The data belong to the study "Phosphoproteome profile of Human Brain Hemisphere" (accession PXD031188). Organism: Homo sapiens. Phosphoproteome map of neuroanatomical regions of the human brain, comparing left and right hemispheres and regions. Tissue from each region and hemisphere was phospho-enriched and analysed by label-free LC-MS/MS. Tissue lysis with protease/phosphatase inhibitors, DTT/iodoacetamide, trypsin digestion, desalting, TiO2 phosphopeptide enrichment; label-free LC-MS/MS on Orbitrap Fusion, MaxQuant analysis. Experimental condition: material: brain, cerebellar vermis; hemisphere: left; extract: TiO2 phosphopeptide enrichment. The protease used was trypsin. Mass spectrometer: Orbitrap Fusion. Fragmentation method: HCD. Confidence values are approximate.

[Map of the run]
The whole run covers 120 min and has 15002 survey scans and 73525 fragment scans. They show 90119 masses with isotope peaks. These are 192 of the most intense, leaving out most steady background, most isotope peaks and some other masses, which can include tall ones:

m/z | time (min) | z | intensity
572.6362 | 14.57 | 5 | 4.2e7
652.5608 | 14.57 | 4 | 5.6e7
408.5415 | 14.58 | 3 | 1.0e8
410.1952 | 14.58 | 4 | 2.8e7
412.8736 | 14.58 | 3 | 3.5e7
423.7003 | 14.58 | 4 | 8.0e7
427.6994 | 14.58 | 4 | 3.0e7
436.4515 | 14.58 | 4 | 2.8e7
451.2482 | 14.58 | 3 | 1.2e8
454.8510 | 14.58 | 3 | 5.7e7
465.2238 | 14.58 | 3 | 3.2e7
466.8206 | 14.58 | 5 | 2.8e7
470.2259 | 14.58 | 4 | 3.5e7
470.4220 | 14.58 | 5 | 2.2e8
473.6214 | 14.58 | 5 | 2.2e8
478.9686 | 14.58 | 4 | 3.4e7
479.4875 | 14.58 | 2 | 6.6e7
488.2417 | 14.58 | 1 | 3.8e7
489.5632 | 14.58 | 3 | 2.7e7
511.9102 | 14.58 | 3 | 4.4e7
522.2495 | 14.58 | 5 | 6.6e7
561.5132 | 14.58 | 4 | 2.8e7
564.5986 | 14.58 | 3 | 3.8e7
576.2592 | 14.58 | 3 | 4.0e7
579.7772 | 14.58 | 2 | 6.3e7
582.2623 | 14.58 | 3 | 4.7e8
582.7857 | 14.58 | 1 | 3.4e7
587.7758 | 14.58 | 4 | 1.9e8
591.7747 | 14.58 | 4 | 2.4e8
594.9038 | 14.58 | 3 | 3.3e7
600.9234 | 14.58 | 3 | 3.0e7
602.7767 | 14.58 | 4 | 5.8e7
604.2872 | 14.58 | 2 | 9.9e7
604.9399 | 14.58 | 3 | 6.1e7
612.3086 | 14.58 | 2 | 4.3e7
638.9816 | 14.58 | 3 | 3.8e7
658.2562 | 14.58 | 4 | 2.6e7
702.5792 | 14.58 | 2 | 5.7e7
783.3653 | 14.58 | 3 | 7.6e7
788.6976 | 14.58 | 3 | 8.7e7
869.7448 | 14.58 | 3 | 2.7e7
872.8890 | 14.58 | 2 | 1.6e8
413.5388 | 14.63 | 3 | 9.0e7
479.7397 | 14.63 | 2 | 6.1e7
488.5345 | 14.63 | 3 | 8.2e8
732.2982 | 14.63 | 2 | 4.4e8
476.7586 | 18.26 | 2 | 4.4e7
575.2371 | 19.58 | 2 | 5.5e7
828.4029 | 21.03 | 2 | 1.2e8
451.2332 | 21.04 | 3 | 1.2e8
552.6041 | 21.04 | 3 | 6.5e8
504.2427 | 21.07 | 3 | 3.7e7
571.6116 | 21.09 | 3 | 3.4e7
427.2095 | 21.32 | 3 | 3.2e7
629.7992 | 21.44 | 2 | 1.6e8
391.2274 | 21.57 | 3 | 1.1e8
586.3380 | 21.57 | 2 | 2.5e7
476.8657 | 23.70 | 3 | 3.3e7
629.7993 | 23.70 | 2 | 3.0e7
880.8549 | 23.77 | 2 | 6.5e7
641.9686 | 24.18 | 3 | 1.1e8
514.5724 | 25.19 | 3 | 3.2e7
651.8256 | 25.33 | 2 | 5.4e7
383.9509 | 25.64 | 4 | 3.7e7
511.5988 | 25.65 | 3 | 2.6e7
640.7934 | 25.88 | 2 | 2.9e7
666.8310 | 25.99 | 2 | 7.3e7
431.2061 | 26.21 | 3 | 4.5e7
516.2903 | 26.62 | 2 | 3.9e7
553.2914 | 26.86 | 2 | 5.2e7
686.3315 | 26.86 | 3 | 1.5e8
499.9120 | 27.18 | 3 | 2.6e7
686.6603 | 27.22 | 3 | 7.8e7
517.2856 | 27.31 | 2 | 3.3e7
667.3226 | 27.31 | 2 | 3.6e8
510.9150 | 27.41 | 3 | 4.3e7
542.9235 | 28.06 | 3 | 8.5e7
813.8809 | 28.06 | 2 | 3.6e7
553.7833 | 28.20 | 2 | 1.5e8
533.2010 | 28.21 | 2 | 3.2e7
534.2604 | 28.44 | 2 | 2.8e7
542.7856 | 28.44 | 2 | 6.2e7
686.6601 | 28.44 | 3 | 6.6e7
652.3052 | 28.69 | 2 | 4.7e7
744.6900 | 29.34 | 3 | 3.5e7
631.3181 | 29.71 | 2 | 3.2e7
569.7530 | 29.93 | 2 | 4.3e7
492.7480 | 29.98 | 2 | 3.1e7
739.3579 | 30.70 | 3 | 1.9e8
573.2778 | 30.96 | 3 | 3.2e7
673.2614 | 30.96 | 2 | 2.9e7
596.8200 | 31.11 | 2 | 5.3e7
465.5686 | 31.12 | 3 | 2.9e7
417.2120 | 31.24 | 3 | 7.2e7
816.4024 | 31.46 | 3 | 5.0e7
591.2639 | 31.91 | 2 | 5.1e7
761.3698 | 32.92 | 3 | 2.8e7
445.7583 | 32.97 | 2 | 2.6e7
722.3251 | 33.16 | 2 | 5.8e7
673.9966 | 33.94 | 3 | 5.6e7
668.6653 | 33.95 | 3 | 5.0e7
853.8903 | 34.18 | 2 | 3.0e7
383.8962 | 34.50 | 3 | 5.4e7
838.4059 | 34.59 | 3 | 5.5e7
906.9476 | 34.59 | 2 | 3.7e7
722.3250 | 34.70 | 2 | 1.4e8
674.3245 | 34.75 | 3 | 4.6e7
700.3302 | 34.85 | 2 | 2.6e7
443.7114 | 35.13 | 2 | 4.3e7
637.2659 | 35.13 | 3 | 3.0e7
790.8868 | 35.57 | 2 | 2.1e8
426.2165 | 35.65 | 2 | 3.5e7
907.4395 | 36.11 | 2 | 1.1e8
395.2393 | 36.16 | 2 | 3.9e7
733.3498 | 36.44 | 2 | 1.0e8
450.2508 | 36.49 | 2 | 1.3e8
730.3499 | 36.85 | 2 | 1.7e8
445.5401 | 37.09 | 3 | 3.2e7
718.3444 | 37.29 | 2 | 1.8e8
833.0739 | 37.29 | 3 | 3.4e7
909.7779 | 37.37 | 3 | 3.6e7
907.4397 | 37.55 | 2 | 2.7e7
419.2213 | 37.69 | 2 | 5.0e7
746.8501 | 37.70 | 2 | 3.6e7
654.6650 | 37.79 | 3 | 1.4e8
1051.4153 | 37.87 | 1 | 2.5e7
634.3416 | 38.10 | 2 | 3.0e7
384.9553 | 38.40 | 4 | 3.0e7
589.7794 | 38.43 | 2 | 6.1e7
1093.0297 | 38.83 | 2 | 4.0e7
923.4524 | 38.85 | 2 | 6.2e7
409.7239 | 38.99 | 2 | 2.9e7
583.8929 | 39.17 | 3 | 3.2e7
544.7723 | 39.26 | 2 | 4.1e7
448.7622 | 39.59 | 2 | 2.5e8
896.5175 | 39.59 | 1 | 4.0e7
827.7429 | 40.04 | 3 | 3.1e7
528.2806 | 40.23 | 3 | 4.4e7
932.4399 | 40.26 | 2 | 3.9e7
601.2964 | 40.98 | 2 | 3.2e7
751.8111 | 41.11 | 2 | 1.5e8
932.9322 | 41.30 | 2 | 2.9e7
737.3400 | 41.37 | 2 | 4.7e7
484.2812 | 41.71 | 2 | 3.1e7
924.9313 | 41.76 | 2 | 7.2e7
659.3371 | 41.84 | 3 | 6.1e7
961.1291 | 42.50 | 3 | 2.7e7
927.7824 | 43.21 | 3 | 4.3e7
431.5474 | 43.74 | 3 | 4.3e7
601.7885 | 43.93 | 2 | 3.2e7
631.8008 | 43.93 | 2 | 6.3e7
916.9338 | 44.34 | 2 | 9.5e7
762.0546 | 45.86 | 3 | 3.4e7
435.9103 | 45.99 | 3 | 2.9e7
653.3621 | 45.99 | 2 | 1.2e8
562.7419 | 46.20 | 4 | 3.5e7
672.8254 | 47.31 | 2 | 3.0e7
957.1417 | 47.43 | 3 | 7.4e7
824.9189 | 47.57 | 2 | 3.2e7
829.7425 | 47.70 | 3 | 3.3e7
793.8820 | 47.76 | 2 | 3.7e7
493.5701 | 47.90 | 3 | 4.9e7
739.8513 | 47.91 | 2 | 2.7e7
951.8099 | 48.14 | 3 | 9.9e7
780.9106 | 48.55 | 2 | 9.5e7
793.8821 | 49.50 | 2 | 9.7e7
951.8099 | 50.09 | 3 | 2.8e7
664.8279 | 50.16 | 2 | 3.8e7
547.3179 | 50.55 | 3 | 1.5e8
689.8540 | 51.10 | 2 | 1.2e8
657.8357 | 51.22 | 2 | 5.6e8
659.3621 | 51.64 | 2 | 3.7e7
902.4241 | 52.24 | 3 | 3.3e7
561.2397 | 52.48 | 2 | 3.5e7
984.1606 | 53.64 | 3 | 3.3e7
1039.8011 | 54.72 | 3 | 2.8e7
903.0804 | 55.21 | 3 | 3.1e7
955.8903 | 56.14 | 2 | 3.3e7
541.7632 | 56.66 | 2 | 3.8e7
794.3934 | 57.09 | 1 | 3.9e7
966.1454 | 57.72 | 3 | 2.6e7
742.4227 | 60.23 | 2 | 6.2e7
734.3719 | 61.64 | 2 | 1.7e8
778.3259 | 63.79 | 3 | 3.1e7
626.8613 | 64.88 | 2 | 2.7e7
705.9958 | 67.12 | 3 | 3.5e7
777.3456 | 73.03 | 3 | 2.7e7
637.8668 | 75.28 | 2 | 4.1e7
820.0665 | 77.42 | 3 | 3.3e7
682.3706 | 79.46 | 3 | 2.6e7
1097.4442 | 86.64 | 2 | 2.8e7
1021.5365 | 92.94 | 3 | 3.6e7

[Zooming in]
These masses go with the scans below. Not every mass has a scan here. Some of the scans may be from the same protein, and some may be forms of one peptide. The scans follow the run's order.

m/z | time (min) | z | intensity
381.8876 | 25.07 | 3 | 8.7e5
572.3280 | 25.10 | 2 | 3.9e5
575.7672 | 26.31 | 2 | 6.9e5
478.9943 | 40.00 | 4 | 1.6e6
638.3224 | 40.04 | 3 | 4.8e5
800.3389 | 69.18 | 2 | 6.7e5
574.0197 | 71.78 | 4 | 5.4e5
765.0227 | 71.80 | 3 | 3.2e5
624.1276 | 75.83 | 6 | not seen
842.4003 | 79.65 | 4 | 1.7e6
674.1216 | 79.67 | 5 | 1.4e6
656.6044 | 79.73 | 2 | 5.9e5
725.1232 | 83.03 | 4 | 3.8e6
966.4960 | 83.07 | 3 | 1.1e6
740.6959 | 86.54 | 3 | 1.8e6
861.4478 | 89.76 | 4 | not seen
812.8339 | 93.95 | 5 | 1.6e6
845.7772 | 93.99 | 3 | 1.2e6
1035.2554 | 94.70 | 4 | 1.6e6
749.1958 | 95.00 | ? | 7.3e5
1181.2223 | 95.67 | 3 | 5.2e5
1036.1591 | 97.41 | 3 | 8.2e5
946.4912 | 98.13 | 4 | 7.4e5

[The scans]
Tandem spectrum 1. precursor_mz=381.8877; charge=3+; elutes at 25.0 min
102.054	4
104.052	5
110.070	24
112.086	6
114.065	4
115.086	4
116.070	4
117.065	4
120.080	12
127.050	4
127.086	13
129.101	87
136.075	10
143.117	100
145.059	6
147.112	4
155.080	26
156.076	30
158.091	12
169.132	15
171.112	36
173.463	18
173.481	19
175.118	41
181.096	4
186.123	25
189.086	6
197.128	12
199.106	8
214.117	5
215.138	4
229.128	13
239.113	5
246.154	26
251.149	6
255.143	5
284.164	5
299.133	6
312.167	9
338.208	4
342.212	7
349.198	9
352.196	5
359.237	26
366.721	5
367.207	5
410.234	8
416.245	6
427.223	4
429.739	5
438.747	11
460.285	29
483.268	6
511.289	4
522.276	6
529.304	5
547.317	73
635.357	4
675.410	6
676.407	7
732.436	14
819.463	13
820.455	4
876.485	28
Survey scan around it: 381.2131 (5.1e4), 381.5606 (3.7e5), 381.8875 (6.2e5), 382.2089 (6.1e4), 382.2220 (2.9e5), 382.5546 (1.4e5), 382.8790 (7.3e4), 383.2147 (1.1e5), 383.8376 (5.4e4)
Fragment annotation:
ion	m/z
y1	175.118
y2	246.154
y3	359.237
y4	460.285
y5	547.317
y6	675.410
y6^2	338.208
y7	732.436
y7^2	366.721
y8	819.463
y8^2	410.234
y9	876.485
y9^2	438.747
b2	171.112
y1-NH3	158.091
y2-NH3	229.128
y3-NH3	342.212
y5-H2O	529.304
y9-H2O^2	429.739
a2	143.117
internal GS-CO	117.065
internal GS-H2O	127.050
internal PG-CO	127.086
internal GS	145.059
internal PG	155.080
internal GK	186.123
internal ST	189.086
internal TL-H2O	197.128
internal TL	215.138
internal PGSG	299.133
immonium R-NH3	112.086
Potential peptides:
- GLPGSGKSTLAR	0.99

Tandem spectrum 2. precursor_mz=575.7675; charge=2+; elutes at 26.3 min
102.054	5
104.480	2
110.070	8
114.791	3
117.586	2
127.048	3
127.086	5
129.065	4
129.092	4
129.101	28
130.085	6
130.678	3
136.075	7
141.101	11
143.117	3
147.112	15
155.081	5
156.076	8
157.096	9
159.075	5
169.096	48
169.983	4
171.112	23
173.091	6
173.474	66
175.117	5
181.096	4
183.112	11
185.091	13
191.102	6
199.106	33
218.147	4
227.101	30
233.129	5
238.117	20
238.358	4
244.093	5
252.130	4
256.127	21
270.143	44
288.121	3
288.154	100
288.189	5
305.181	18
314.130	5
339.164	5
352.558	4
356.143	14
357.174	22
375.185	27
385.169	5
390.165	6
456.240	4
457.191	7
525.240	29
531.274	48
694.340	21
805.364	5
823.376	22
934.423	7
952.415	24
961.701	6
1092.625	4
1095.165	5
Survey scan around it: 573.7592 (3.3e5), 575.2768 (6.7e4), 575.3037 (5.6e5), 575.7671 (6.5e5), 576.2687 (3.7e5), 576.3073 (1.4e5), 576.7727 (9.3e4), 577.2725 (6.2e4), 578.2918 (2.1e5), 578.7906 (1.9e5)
Fragment annotation:
ion	m/z
y1	147.112
y2	218.147
y3	305.181
y5	531.274
y6	694.340
y7	823.376
y8	952.415
y9^2	525.240
b2	199.106
b4	457.191
y1-H2O	129.101
y1-NH3	130.085
y3-NH3	288.154
y7-H2O	805.364
b2-H2O	181.096
a2	171.112
internal SA	159.075
internal PE	227.101
internal PES	314.130
internal PEE	356.143
internal PESA	385.169
internal EYP	390.165
immonium E	102.054
immonium Y	136.075
Potential peptides:
- TPEEYPESAK	0.99

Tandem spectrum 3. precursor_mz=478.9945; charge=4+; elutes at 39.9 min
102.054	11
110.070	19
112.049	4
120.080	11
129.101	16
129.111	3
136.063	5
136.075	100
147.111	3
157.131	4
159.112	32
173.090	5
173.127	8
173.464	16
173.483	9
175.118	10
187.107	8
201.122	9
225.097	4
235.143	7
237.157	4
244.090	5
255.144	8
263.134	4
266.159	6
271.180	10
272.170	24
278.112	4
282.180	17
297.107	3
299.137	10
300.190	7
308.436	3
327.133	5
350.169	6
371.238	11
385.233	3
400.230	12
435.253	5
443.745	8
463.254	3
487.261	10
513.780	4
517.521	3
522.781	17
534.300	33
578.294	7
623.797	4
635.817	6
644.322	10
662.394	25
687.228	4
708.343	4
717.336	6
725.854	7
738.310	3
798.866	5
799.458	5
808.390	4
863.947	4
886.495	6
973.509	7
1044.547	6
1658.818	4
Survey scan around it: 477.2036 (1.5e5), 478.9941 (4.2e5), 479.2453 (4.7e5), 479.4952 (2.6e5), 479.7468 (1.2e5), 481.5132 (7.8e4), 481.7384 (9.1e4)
Fragment annotation:
ion	m/z
y1	175.118
y2	272.170
y3	371.238
y4	534.300
y5	662.394
y6	799.458
y6^2	400.230
y7^2	443.745
y8	973.509
y8^2	487.261
y9	1044.547
y9^2	522.781
y11^2	644.322
y12^2	725.854
b2	201.122
b3	300.190
b4	463.254
y2-NH3	255.144
y10-H2O^2	578.294
y12-NH3^2	717.336
y13-NH3^2	798.866
b3-H2O	282.180
a2	173.127
internal SV-CO	159.112
internal SV	187.107
internal SH	225.097
internal NE	244.090
internal HK	266.159
internal YN	278.112
internal YY-CO	299.137
internal YY	327.133
internal SVY	350.169
immonium E	102.054
immonium H	110.070
immonium R	129.111
immonium Y	136.075
Potential peptides:
- ISVYYNEASSHKYVPR	0.99

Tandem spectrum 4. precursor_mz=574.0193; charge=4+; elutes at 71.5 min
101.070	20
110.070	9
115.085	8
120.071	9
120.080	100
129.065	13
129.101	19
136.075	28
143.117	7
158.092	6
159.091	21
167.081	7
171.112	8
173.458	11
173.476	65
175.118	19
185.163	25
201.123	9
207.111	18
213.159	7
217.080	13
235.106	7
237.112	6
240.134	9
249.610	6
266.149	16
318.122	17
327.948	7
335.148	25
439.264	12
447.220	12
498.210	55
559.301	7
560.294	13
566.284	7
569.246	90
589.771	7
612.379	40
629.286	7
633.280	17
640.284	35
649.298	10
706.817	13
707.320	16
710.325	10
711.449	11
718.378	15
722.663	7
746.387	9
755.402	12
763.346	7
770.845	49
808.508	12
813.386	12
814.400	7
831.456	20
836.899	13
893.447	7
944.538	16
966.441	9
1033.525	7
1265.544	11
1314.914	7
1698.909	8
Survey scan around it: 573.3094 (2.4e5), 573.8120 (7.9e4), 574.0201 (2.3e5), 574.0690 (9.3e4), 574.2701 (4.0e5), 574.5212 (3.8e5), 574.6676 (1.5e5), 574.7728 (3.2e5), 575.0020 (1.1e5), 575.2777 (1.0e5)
Fragment annotation:
ion	m/z
y1	175.118
y2	335.148
y3	498.210
y3^2	249.610
y4	569.246
y5	640.284
y13^2	836.899
b2	129.065
b13^2	770.845
y1-NH3	158.092
y2-NH3	318.122
a2	101.070
internal FS-CO	207.111
internal SE	217.080
internal FS	235.106
immonium F	120.080
immonium Y	136.075
Potential peptides:
- GAFSEEYKRLDEDLAAYC(cam)R	0.90

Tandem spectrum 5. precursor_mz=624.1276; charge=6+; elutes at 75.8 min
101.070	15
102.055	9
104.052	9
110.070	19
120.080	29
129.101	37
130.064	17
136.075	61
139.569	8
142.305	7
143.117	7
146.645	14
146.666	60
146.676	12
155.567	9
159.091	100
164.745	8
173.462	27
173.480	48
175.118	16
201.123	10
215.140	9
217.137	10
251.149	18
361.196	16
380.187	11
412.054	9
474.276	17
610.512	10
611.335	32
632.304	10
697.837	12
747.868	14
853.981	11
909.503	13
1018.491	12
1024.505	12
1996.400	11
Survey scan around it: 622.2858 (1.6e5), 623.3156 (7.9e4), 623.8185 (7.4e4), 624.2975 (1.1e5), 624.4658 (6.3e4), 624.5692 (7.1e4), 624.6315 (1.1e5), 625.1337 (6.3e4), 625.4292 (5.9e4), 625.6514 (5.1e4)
Fragment annotation:
ion	m/z
y1	175.118
y2	361.196
y3	474.276
y4	611.335
y7	909.503
b2	251.149
b3	380.187
b11^2	697.837
y10-H2O^2	632.304
internal TL	215.140
immonium Q	101.070
immonium E	102.055
immonium H	110.070
immonium Y	136.075
immonium W	159.091
Potential peptides:
- IHEDKHYPC(cam)TLVGTWNTWYGEQDQAVHLWR	0.90

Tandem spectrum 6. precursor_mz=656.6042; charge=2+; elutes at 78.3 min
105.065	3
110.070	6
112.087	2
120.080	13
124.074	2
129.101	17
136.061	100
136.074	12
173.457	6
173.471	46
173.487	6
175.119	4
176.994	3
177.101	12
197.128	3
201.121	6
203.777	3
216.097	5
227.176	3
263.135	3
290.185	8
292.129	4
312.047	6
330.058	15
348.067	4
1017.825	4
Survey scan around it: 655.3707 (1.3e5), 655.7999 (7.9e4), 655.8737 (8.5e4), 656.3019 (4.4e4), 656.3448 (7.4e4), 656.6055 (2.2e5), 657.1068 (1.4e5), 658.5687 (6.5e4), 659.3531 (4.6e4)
Fragment annotation: no assignments
Potential peptides: no peptide assigned

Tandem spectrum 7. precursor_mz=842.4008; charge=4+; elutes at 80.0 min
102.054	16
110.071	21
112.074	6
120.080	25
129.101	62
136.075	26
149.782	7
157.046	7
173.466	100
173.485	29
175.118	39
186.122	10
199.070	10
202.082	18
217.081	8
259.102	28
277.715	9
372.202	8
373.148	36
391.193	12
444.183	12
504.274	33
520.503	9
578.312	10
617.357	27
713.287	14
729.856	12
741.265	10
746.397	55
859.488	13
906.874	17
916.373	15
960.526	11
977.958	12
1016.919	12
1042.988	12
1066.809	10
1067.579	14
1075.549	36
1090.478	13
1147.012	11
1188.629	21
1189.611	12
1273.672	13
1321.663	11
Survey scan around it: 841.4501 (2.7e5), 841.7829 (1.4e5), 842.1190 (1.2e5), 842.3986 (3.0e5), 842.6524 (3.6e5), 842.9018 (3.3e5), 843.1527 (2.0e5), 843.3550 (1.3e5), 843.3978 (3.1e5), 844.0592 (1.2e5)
Fragment annotation:
ion	m/z
y1	175.118
y3	391.193
y4	504.274
y5	617.357
y6	746.397
y7	859.488
y8	960.526
y9	1075.549
y10	1188.629
b6	741.265
b11^2	713.287
b14-H2O^2	906.874
b16-H2O^2	1016.919
a1	102.054
a2	217.081
internal GK	186.122
immonium H	110.071
immonium F	120.080
immonium Y	136.075
Potential peptides:
- EDTEEHHLRDYFEEYGKIDTIEIITDR	0.90

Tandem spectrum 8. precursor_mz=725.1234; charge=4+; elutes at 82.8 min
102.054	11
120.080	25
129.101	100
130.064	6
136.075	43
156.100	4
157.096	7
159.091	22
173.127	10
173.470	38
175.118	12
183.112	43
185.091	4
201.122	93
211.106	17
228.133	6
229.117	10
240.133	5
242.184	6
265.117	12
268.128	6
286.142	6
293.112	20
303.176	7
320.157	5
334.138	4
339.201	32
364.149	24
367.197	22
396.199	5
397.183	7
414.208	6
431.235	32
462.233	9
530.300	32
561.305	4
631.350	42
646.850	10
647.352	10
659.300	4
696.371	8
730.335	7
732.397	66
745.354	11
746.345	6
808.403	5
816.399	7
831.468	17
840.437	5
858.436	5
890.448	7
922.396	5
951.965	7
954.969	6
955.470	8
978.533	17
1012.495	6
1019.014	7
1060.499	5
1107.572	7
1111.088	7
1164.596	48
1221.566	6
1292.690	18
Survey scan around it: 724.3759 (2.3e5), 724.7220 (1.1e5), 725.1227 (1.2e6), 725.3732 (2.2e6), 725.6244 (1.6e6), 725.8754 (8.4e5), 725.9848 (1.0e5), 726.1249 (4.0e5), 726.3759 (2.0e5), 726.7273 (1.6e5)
Fragment annotation:
ion	m/z
y1	175.118
y2	303.176
y3	431.235
y4	530.300
y5	631.350
y6	732.397
y7	831.468
y8	978.533
y9	1107.572
y10	1164.596
y11	1292.690
y11^2	646.850
y16^2	954.969
y17^2	1019.014
y19^2	1111.088
y23^3	890.448
b2	229.117
b3	286.142
y3-NH3	414.208
b2-H2O	211.106
b3-H2O	268.128
b4-H2O	367.197
b6-H2O	659.300
b7-H2O	730.335
b15-H2O^2	858.436
b17-NH3^2	951.965
a1	102.054
a2	201.122
internal VG-CO	129.101
internal VG	157.096
internal VQ	228.133
internal LK	242.184
internal YE-CO	265.117
internal YE	293.112
internal GVY	320.157
internal GEF	334.138
internal YEA	364.149
internal KGEF	462.233
immonium F	120.080
immonium Y	136.075
immonium W	159.091
y11^2 M+1	647.352
y16^2 M+1	955.470
Potential peptides:
- EVGVYEALKDDSWLKGEFVTTVQQR	0.99

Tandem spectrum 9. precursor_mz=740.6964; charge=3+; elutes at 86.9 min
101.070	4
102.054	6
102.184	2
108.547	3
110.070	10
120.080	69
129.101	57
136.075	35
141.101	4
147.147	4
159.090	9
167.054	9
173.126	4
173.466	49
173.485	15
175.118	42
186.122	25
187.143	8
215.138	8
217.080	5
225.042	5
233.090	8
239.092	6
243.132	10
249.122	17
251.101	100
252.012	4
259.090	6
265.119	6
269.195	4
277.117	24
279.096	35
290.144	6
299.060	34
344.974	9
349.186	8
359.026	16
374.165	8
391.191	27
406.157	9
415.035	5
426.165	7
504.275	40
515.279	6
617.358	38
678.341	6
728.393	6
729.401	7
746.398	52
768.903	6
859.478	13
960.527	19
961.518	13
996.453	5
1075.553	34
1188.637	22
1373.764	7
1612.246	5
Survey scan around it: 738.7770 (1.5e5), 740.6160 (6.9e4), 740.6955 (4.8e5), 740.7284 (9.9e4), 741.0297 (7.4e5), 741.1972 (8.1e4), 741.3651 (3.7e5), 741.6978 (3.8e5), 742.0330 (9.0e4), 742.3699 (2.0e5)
Relative to scan 7, this peptide measures about 1146.51 Da lighter. The peaks in common include scan 7's y3, y4, y5, y6, y7, y8, y9 and y10.
Fragment annotation:
ion	m/z
y1	175.118
y2	290.144
y3	391.191
y4	504.275
y5	617.358
y6	746.398
y7	859.478
y8	960.527
y9	1075.553
y10	1188.637
y12	1373.764
b2	279.096
b3	426.165
y3-NH3	374.165
y6-H2O	728.393
a2	251.101
internal GK	186.122
internal TI-CO	187.143
internal TI	215.138
internal DT	217.080
internal IE	243.132
internal FE-CO	249.122
internal EE	259.090
internal FE	277.117
internal YGK	349.186
internal FEE	406.157
immonium E	102.054
immonium F	120.080
immonium Y	136.075
Potential peptides:
- DYFEEYGKIDTIEIITDR	0.99

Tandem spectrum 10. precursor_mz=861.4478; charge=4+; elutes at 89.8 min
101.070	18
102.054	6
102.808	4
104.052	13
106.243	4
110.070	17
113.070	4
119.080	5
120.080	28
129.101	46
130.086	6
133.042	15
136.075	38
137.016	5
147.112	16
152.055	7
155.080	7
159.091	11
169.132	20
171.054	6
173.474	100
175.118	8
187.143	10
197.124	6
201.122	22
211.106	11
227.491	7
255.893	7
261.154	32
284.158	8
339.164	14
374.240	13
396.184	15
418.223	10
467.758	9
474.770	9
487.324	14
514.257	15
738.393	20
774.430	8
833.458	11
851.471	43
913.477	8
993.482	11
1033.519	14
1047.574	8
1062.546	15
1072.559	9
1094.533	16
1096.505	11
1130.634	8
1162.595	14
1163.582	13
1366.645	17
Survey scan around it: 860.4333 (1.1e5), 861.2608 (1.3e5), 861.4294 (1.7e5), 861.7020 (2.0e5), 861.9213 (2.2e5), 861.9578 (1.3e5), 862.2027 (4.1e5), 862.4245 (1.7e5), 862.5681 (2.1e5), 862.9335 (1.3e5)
Fragment annotation:
ion	m/z
y1	147.112
y2	261.154
y3	374.240
y4	487.324
y7	833.458
y8	993.482
y9	1094.533
b6	738.393
b7	851.471
b8^2	474.770
b18^2	1033.519
y1-H2O	129.101
y1-NH3	130.086
internal PVS	284.158
immonium E	102.054
immonium M	104.052
immonium H	110.070
immonium C(cam)	133.042
Potential peptides:
- LKDHMLIPVSMSELEKVDGLLTC(cam)C(cam)SVLINK	0.90

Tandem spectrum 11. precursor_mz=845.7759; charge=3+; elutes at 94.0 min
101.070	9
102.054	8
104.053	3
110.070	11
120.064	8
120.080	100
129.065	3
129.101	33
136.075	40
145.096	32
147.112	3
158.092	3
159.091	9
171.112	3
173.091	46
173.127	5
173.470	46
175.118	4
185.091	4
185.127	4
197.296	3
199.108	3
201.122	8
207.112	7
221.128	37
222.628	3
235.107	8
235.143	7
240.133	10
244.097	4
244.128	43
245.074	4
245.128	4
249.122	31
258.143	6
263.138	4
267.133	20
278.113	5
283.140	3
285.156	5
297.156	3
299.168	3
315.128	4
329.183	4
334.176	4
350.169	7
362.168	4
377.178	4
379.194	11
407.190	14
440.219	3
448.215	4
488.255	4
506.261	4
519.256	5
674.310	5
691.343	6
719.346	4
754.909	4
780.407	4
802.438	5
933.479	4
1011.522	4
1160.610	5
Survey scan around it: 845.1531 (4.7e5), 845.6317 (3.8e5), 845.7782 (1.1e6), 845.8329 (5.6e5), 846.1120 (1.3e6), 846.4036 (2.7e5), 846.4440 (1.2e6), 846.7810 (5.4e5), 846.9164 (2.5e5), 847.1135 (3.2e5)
Fragment annotation:
ion	m/z
y1	120.064
y2	267.133
b2	173.091
b3	244.128
b4	407.190
b5	506.261
b7	691.343
b9	933.479
b11	1160.610
y1-H2O	102.054
y2-H2O	249.122
y3-H2O	350.169
b5-H2O	488.255
b7-NH3	674.310
a2	145.096
a4	379.194
internal AG-CO	101.070
internal AG	129.065
internal VT-CO	173.127
internal AI	185.127
internal VT	201.122
internal AY-CO	207.112
internal AY	235.107
internal YV-CO	235.143
internal EK-H2O	240.133
internal EK	258.143
internal YV	263.138
internal YN	278.113
internal VNA	285.156
internal NAI	299.168
internal NEA	315.128
internal AGVT	329.183
internal AYV	334.176
internal YVN	377.178
internal AYVN	448.215
immonium F	120.080
immonium Y	136.075
Potential peptides:
- TAAYVNAIEKVFKVYNEAGVTFT	0.90

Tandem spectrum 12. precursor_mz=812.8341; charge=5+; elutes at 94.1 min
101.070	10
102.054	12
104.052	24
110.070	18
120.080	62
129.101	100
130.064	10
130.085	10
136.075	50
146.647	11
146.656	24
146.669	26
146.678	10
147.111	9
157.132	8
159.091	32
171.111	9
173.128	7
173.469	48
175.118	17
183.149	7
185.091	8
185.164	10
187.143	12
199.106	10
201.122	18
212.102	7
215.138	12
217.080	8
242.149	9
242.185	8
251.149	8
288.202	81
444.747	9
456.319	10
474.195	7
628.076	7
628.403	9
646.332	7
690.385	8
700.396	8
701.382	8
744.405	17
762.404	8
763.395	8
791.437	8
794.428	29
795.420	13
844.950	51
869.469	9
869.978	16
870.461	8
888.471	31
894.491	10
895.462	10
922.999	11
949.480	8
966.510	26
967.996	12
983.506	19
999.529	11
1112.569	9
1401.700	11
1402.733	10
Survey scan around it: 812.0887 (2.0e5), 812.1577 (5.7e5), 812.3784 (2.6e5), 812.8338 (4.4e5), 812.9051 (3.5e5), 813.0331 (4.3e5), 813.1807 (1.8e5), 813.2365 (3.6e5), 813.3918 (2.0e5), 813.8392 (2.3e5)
Fragment annotation:
ion	m/z
y1	175.118
y2	288.202
y6	701.382
y9	983.506
y12^2	700.396
y14^2	794.428
y15^2	844.950
y16^2	894.491
y17^2	922.999
y18^2	966.510
b2	215.138
b4	456.319
b6	628.403
b14^2	763.395
b16^2	869.469
y10-H2O	1112.569
a2	187.143
internal TP-CO	171.111
internal VT-CO	173.128
internal TP	199.106
internal VT	201.122
internal QL	242.149
internal LK	242.185
internal HL	251.149
immonium Q	101.070
immonium M	104.052
immonium H	110.070
immonium F	120.080
immonium Y	136.075
b16^2 M+1	869.978
Potential peptides:
- TLKLATPTYGDLNHLVSATMSGVTTSLRFPGQLNADLR at M+1	0.90

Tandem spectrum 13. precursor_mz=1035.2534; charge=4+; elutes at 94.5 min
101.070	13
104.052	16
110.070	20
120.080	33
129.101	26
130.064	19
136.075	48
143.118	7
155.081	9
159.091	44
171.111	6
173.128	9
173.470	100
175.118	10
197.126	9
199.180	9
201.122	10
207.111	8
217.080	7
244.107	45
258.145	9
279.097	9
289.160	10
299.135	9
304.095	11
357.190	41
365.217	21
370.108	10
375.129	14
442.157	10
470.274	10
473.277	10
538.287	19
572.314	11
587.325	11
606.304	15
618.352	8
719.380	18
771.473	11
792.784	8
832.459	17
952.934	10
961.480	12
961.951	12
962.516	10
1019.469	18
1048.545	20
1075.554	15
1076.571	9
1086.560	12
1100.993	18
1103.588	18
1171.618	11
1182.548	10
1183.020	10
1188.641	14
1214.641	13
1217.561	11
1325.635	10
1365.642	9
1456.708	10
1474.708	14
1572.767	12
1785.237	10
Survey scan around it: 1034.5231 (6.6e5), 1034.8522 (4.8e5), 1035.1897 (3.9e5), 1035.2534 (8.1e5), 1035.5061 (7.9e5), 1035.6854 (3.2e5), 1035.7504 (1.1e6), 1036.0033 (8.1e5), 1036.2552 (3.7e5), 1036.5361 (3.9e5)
Fragment annotation:
ion	m/z
y6	771.473
y10	1214.641
y12	1474.708
y16^2	961.951
y17^2	1019.469
y18^2	1100.993
y19^2	1182.548
b2	244.107
b3	357.190
b4	470.274
b10	1075.554
b10^2	538.287
b11	1188.641
y1-H2O	129.101
y2-NH3	258.145
y12-H2O	1456.708
y16-H2O^2	952.934
b11-NH3	1171.618
internal GL-CO	143.118
internal GL	171.111
internal PV	197.126
internal YD	279.097
internal GDM	304.095
internal GDMA	375.129
internal YYD	442.157
immonium Q	101.070
immonium M	104.052
immonium H	110.070
immonium F	120.080
immonium Y	136.075
immonium W	159.091
Potential peptides:
- WGLLPVSHNALLVGDMAYYDFN(deam)GEMEQEADRINLQK	0.75
- WGLLPVSHNALLVGDMAYYDFNGEMEQEADRINLQK at M+1	0.15

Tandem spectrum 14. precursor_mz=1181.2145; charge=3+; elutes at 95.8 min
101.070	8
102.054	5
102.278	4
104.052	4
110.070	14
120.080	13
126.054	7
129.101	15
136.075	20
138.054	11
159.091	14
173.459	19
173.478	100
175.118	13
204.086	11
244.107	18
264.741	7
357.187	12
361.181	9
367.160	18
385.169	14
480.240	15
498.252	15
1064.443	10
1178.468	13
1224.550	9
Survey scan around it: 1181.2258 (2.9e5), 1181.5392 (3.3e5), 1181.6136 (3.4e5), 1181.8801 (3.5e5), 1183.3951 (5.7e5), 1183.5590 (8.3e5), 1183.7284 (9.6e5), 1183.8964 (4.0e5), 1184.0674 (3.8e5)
Fragment annotation:
ion	m/z
y1	175.118
y3	361.181
y10	1178.468
b2	244.107
b3	357.187
immonium Q	101.070
immonium E	102.054
immonium M	104.052
immonium H	110.070
immonium F	120.080
immonium Y	136.075
immonium W	159.091
Potential peptides:
- WGLLPVSHNALLVGDMAYYDFNGEMEQEADR at M+1	0.60
- another sequence or form	0.40

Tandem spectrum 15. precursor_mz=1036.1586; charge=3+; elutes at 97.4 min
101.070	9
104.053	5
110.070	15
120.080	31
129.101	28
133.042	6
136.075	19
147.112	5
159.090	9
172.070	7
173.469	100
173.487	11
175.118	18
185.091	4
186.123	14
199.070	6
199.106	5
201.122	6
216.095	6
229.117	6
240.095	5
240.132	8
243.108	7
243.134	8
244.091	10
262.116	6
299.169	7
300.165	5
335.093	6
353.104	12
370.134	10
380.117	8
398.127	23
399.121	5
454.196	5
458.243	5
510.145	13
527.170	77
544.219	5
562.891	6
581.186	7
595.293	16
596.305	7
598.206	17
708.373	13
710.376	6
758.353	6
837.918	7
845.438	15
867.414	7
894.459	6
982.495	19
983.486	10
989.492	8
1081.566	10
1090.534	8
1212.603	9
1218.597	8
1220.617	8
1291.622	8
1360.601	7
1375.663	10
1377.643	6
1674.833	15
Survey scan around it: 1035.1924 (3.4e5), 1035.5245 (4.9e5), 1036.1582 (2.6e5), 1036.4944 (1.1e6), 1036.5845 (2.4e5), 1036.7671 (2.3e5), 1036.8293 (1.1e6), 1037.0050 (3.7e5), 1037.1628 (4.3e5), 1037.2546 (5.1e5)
Fragment annotation:
ion	m/z
y1	175.118
y4	595.293
y5	708.373
y6	845.438
y7	982.495
y8	1081.566
y9	1212.603
y10	1375.663
b4	398.127
b5	527.170
b6	598.206
b4-H2O	380.117
b5-NH3	510.145
b6-NH3	581.186
a2	199.070
a4	370.134
internal GN	172.070
internal SQ	216.095
internal NE	244.091
internal GGF	262.116
internal QIG	299.169
immonium Q	101.070
immonium M	104.053
immonium H	110.070
immonium F	120.080
immonium Y	136.075
immonium W	159.090
Potential peptides:
- (pyro)-QDGNEAVGGFFSQIGQLYMVHHLWAYR	0.90

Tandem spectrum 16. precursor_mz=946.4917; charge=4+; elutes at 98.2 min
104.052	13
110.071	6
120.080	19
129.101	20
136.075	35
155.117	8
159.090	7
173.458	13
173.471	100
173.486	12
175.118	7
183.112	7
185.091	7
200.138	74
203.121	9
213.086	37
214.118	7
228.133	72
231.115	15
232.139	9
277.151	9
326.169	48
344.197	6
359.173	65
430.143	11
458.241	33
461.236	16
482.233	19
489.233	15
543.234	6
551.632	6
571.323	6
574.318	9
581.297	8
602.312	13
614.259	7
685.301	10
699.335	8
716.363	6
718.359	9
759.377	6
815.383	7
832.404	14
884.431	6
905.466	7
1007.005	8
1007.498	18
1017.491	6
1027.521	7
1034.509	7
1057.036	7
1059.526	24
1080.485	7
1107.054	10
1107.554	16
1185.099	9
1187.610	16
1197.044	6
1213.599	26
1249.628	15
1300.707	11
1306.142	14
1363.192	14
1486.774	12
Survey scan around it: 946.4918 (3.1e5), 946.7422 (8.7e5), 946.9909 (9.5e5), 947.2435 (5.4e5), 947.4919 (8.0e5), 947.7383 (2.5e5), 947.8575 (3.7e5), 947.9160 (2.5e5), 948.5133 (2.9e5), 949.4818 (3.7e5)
Fragment annotation:
ion	m/z
y1	175.118
y2	232.139
y4	482.233
y5	581.297
y6	718.359
y7	832.404
y9	1059.526
y10	1187.610
y11	1300.707
y12	1486.774
y16^2	1007.005
y18^2	1107.054
y20^2	1185.099
y21^2	1213.599
y23^2	1306.142
b2	228.133
b3	359.173
b4	458.241
b5	571.323
y7-NH3	815.383
a2	200.138
internal PD-CO	185.091
internal MV-CO	203.121
internal PD	213.086
internal GGV	214.118
internal MV	231.115
internal LY	277.151
internal IPD	326.169
internal IMV	344.197
internal PDLY	489.233
internal PDLYL	602.312
immonium M	104.052
immonium H	110.071
immonium F	120.080
immonium Y	136.075
immonium W	159.090
y16^2 M+1	1007.498
y18^2 M+1	1107.554
Potential peptides:
- NIMVIPDLYLNAGGVTVSYFEWLKNLNHVSYGR	0.99

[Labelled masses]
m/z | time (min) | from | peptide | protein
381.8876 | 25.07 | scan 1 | GLPGSGKSTLAR | CNP
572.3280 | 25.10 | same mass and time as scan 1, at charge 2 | GLPGSGKSTLAR | CNP
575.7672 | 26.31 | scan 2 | TPEEYPESAK | DDAH1
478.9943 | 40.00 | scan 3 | ISVYYNEASSHKYVPR | TUBB3
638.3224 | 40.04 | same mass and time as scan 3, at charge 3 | ISVYYNEASSHKYVPR | TUBB3
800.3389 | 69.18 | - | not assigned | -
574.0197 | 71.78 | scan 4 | GAFSEEYKRLDEDLAAYC(cam)R | CNP
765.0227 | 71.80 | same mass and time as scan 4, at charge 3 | GAFSEEYKRLDEDLAAYC(cam)R | CNP
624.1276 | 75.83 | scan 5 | IHEDKHYPC(cam)TLVGTWNTWYGEQDQAVHLWR | NIPSNAP2
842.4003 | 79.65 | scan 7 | EDTEEHHLRDYFEEYGKIDTIEIITDR | HNRNPA2B1
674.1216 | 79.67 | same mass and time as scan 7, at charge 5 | EDTEEHHLRDYFEEYGKIDTIEIITDR | HNRNPA2B1
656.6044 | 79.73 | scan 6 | not assigned | -
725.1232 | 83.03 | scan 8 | EVGVYEALKDDSWLKGEFVTTVQQR | MDH1
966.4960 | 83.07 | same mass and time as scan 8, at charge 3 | EVGVYEALKDDSWLKGEFVTTVQQR | MDH1
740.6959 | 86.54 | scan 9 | DYFEEYGKIDTIEIITDR | HNRNPA2B1
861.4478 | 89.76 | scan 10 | LKDHMLIPVSMSELEKVDGLLTC(cam)C(cam)SVLINK | DDAH1
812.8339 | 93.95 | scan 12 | TLKLATPTYGDLNHLVSATMSGVTTSLRFPGQLNADLR at M+1 | TUBB3
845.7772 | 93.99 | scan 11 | TAAYVNAIEKVFKVYNEAGVTFT | GLUD1
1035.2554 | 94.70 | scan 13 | WGLLPVSHNALLVGDMAYYDFN(deam)GEMEQEADRINLQK (uncertain) | ADD2
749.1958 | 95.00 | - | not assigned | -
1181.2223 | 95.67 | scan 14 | WGLLPVSHNALLVGDMAYYDFNGEMEQEADR at M+1 (uncertain) | ADD2, if the peptide is right
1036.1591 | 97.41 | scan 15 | (pyro)-QDGNEAVGGFFSQIGQLYMVHHLWAYR | NIPSNAP2
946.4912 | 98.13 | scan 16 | NIMVIPDLYLNAGGVTVSYFEWLKNLNHVSYGR | GLUD1

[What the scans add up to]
- Scans 1 and 4: 2 peptides of 2',3'-cyclic-nucleotide 3'-phosphodiesterase (CNP, P09543). These scans cover residues 57-68 and 94-112 of its 421 residues.
- Scans 2 and 10: 2 peptides of N(G),N(G)-dimethylarginine dimethylaminohydrolase 1 (DDAH1, O94760). These scans cover residues 238-247 and 252-281 of its 285 residues.
- Scans 3 and 12: 2 peptides of Tubulin beta-3 chain (TUBB3, Q13509). These scans cover residues 47-62 and 214-251 of its 450 residues.
- Scans 5 and 15: 2 peptides of Protein NipSnap homolog 2 (NIPSNAP2, O75323). These scans cover residues 100-129 and 214-240 of its 286 residues.
- Scans 7 and 9: 2 peptides of Heterogeneous nuclear ribonucleoproteins A2/B1 (HNRNPA2B1, P22626). These scans cover residues 121-147 of its 353 residues.
- Scans 11 and 16: 2 peptides of Glutamate dehydrogenase 1, mitochondrial (GLUD1, P00367). These scans cover residues 421-453 and 536-558 of its 558 residues.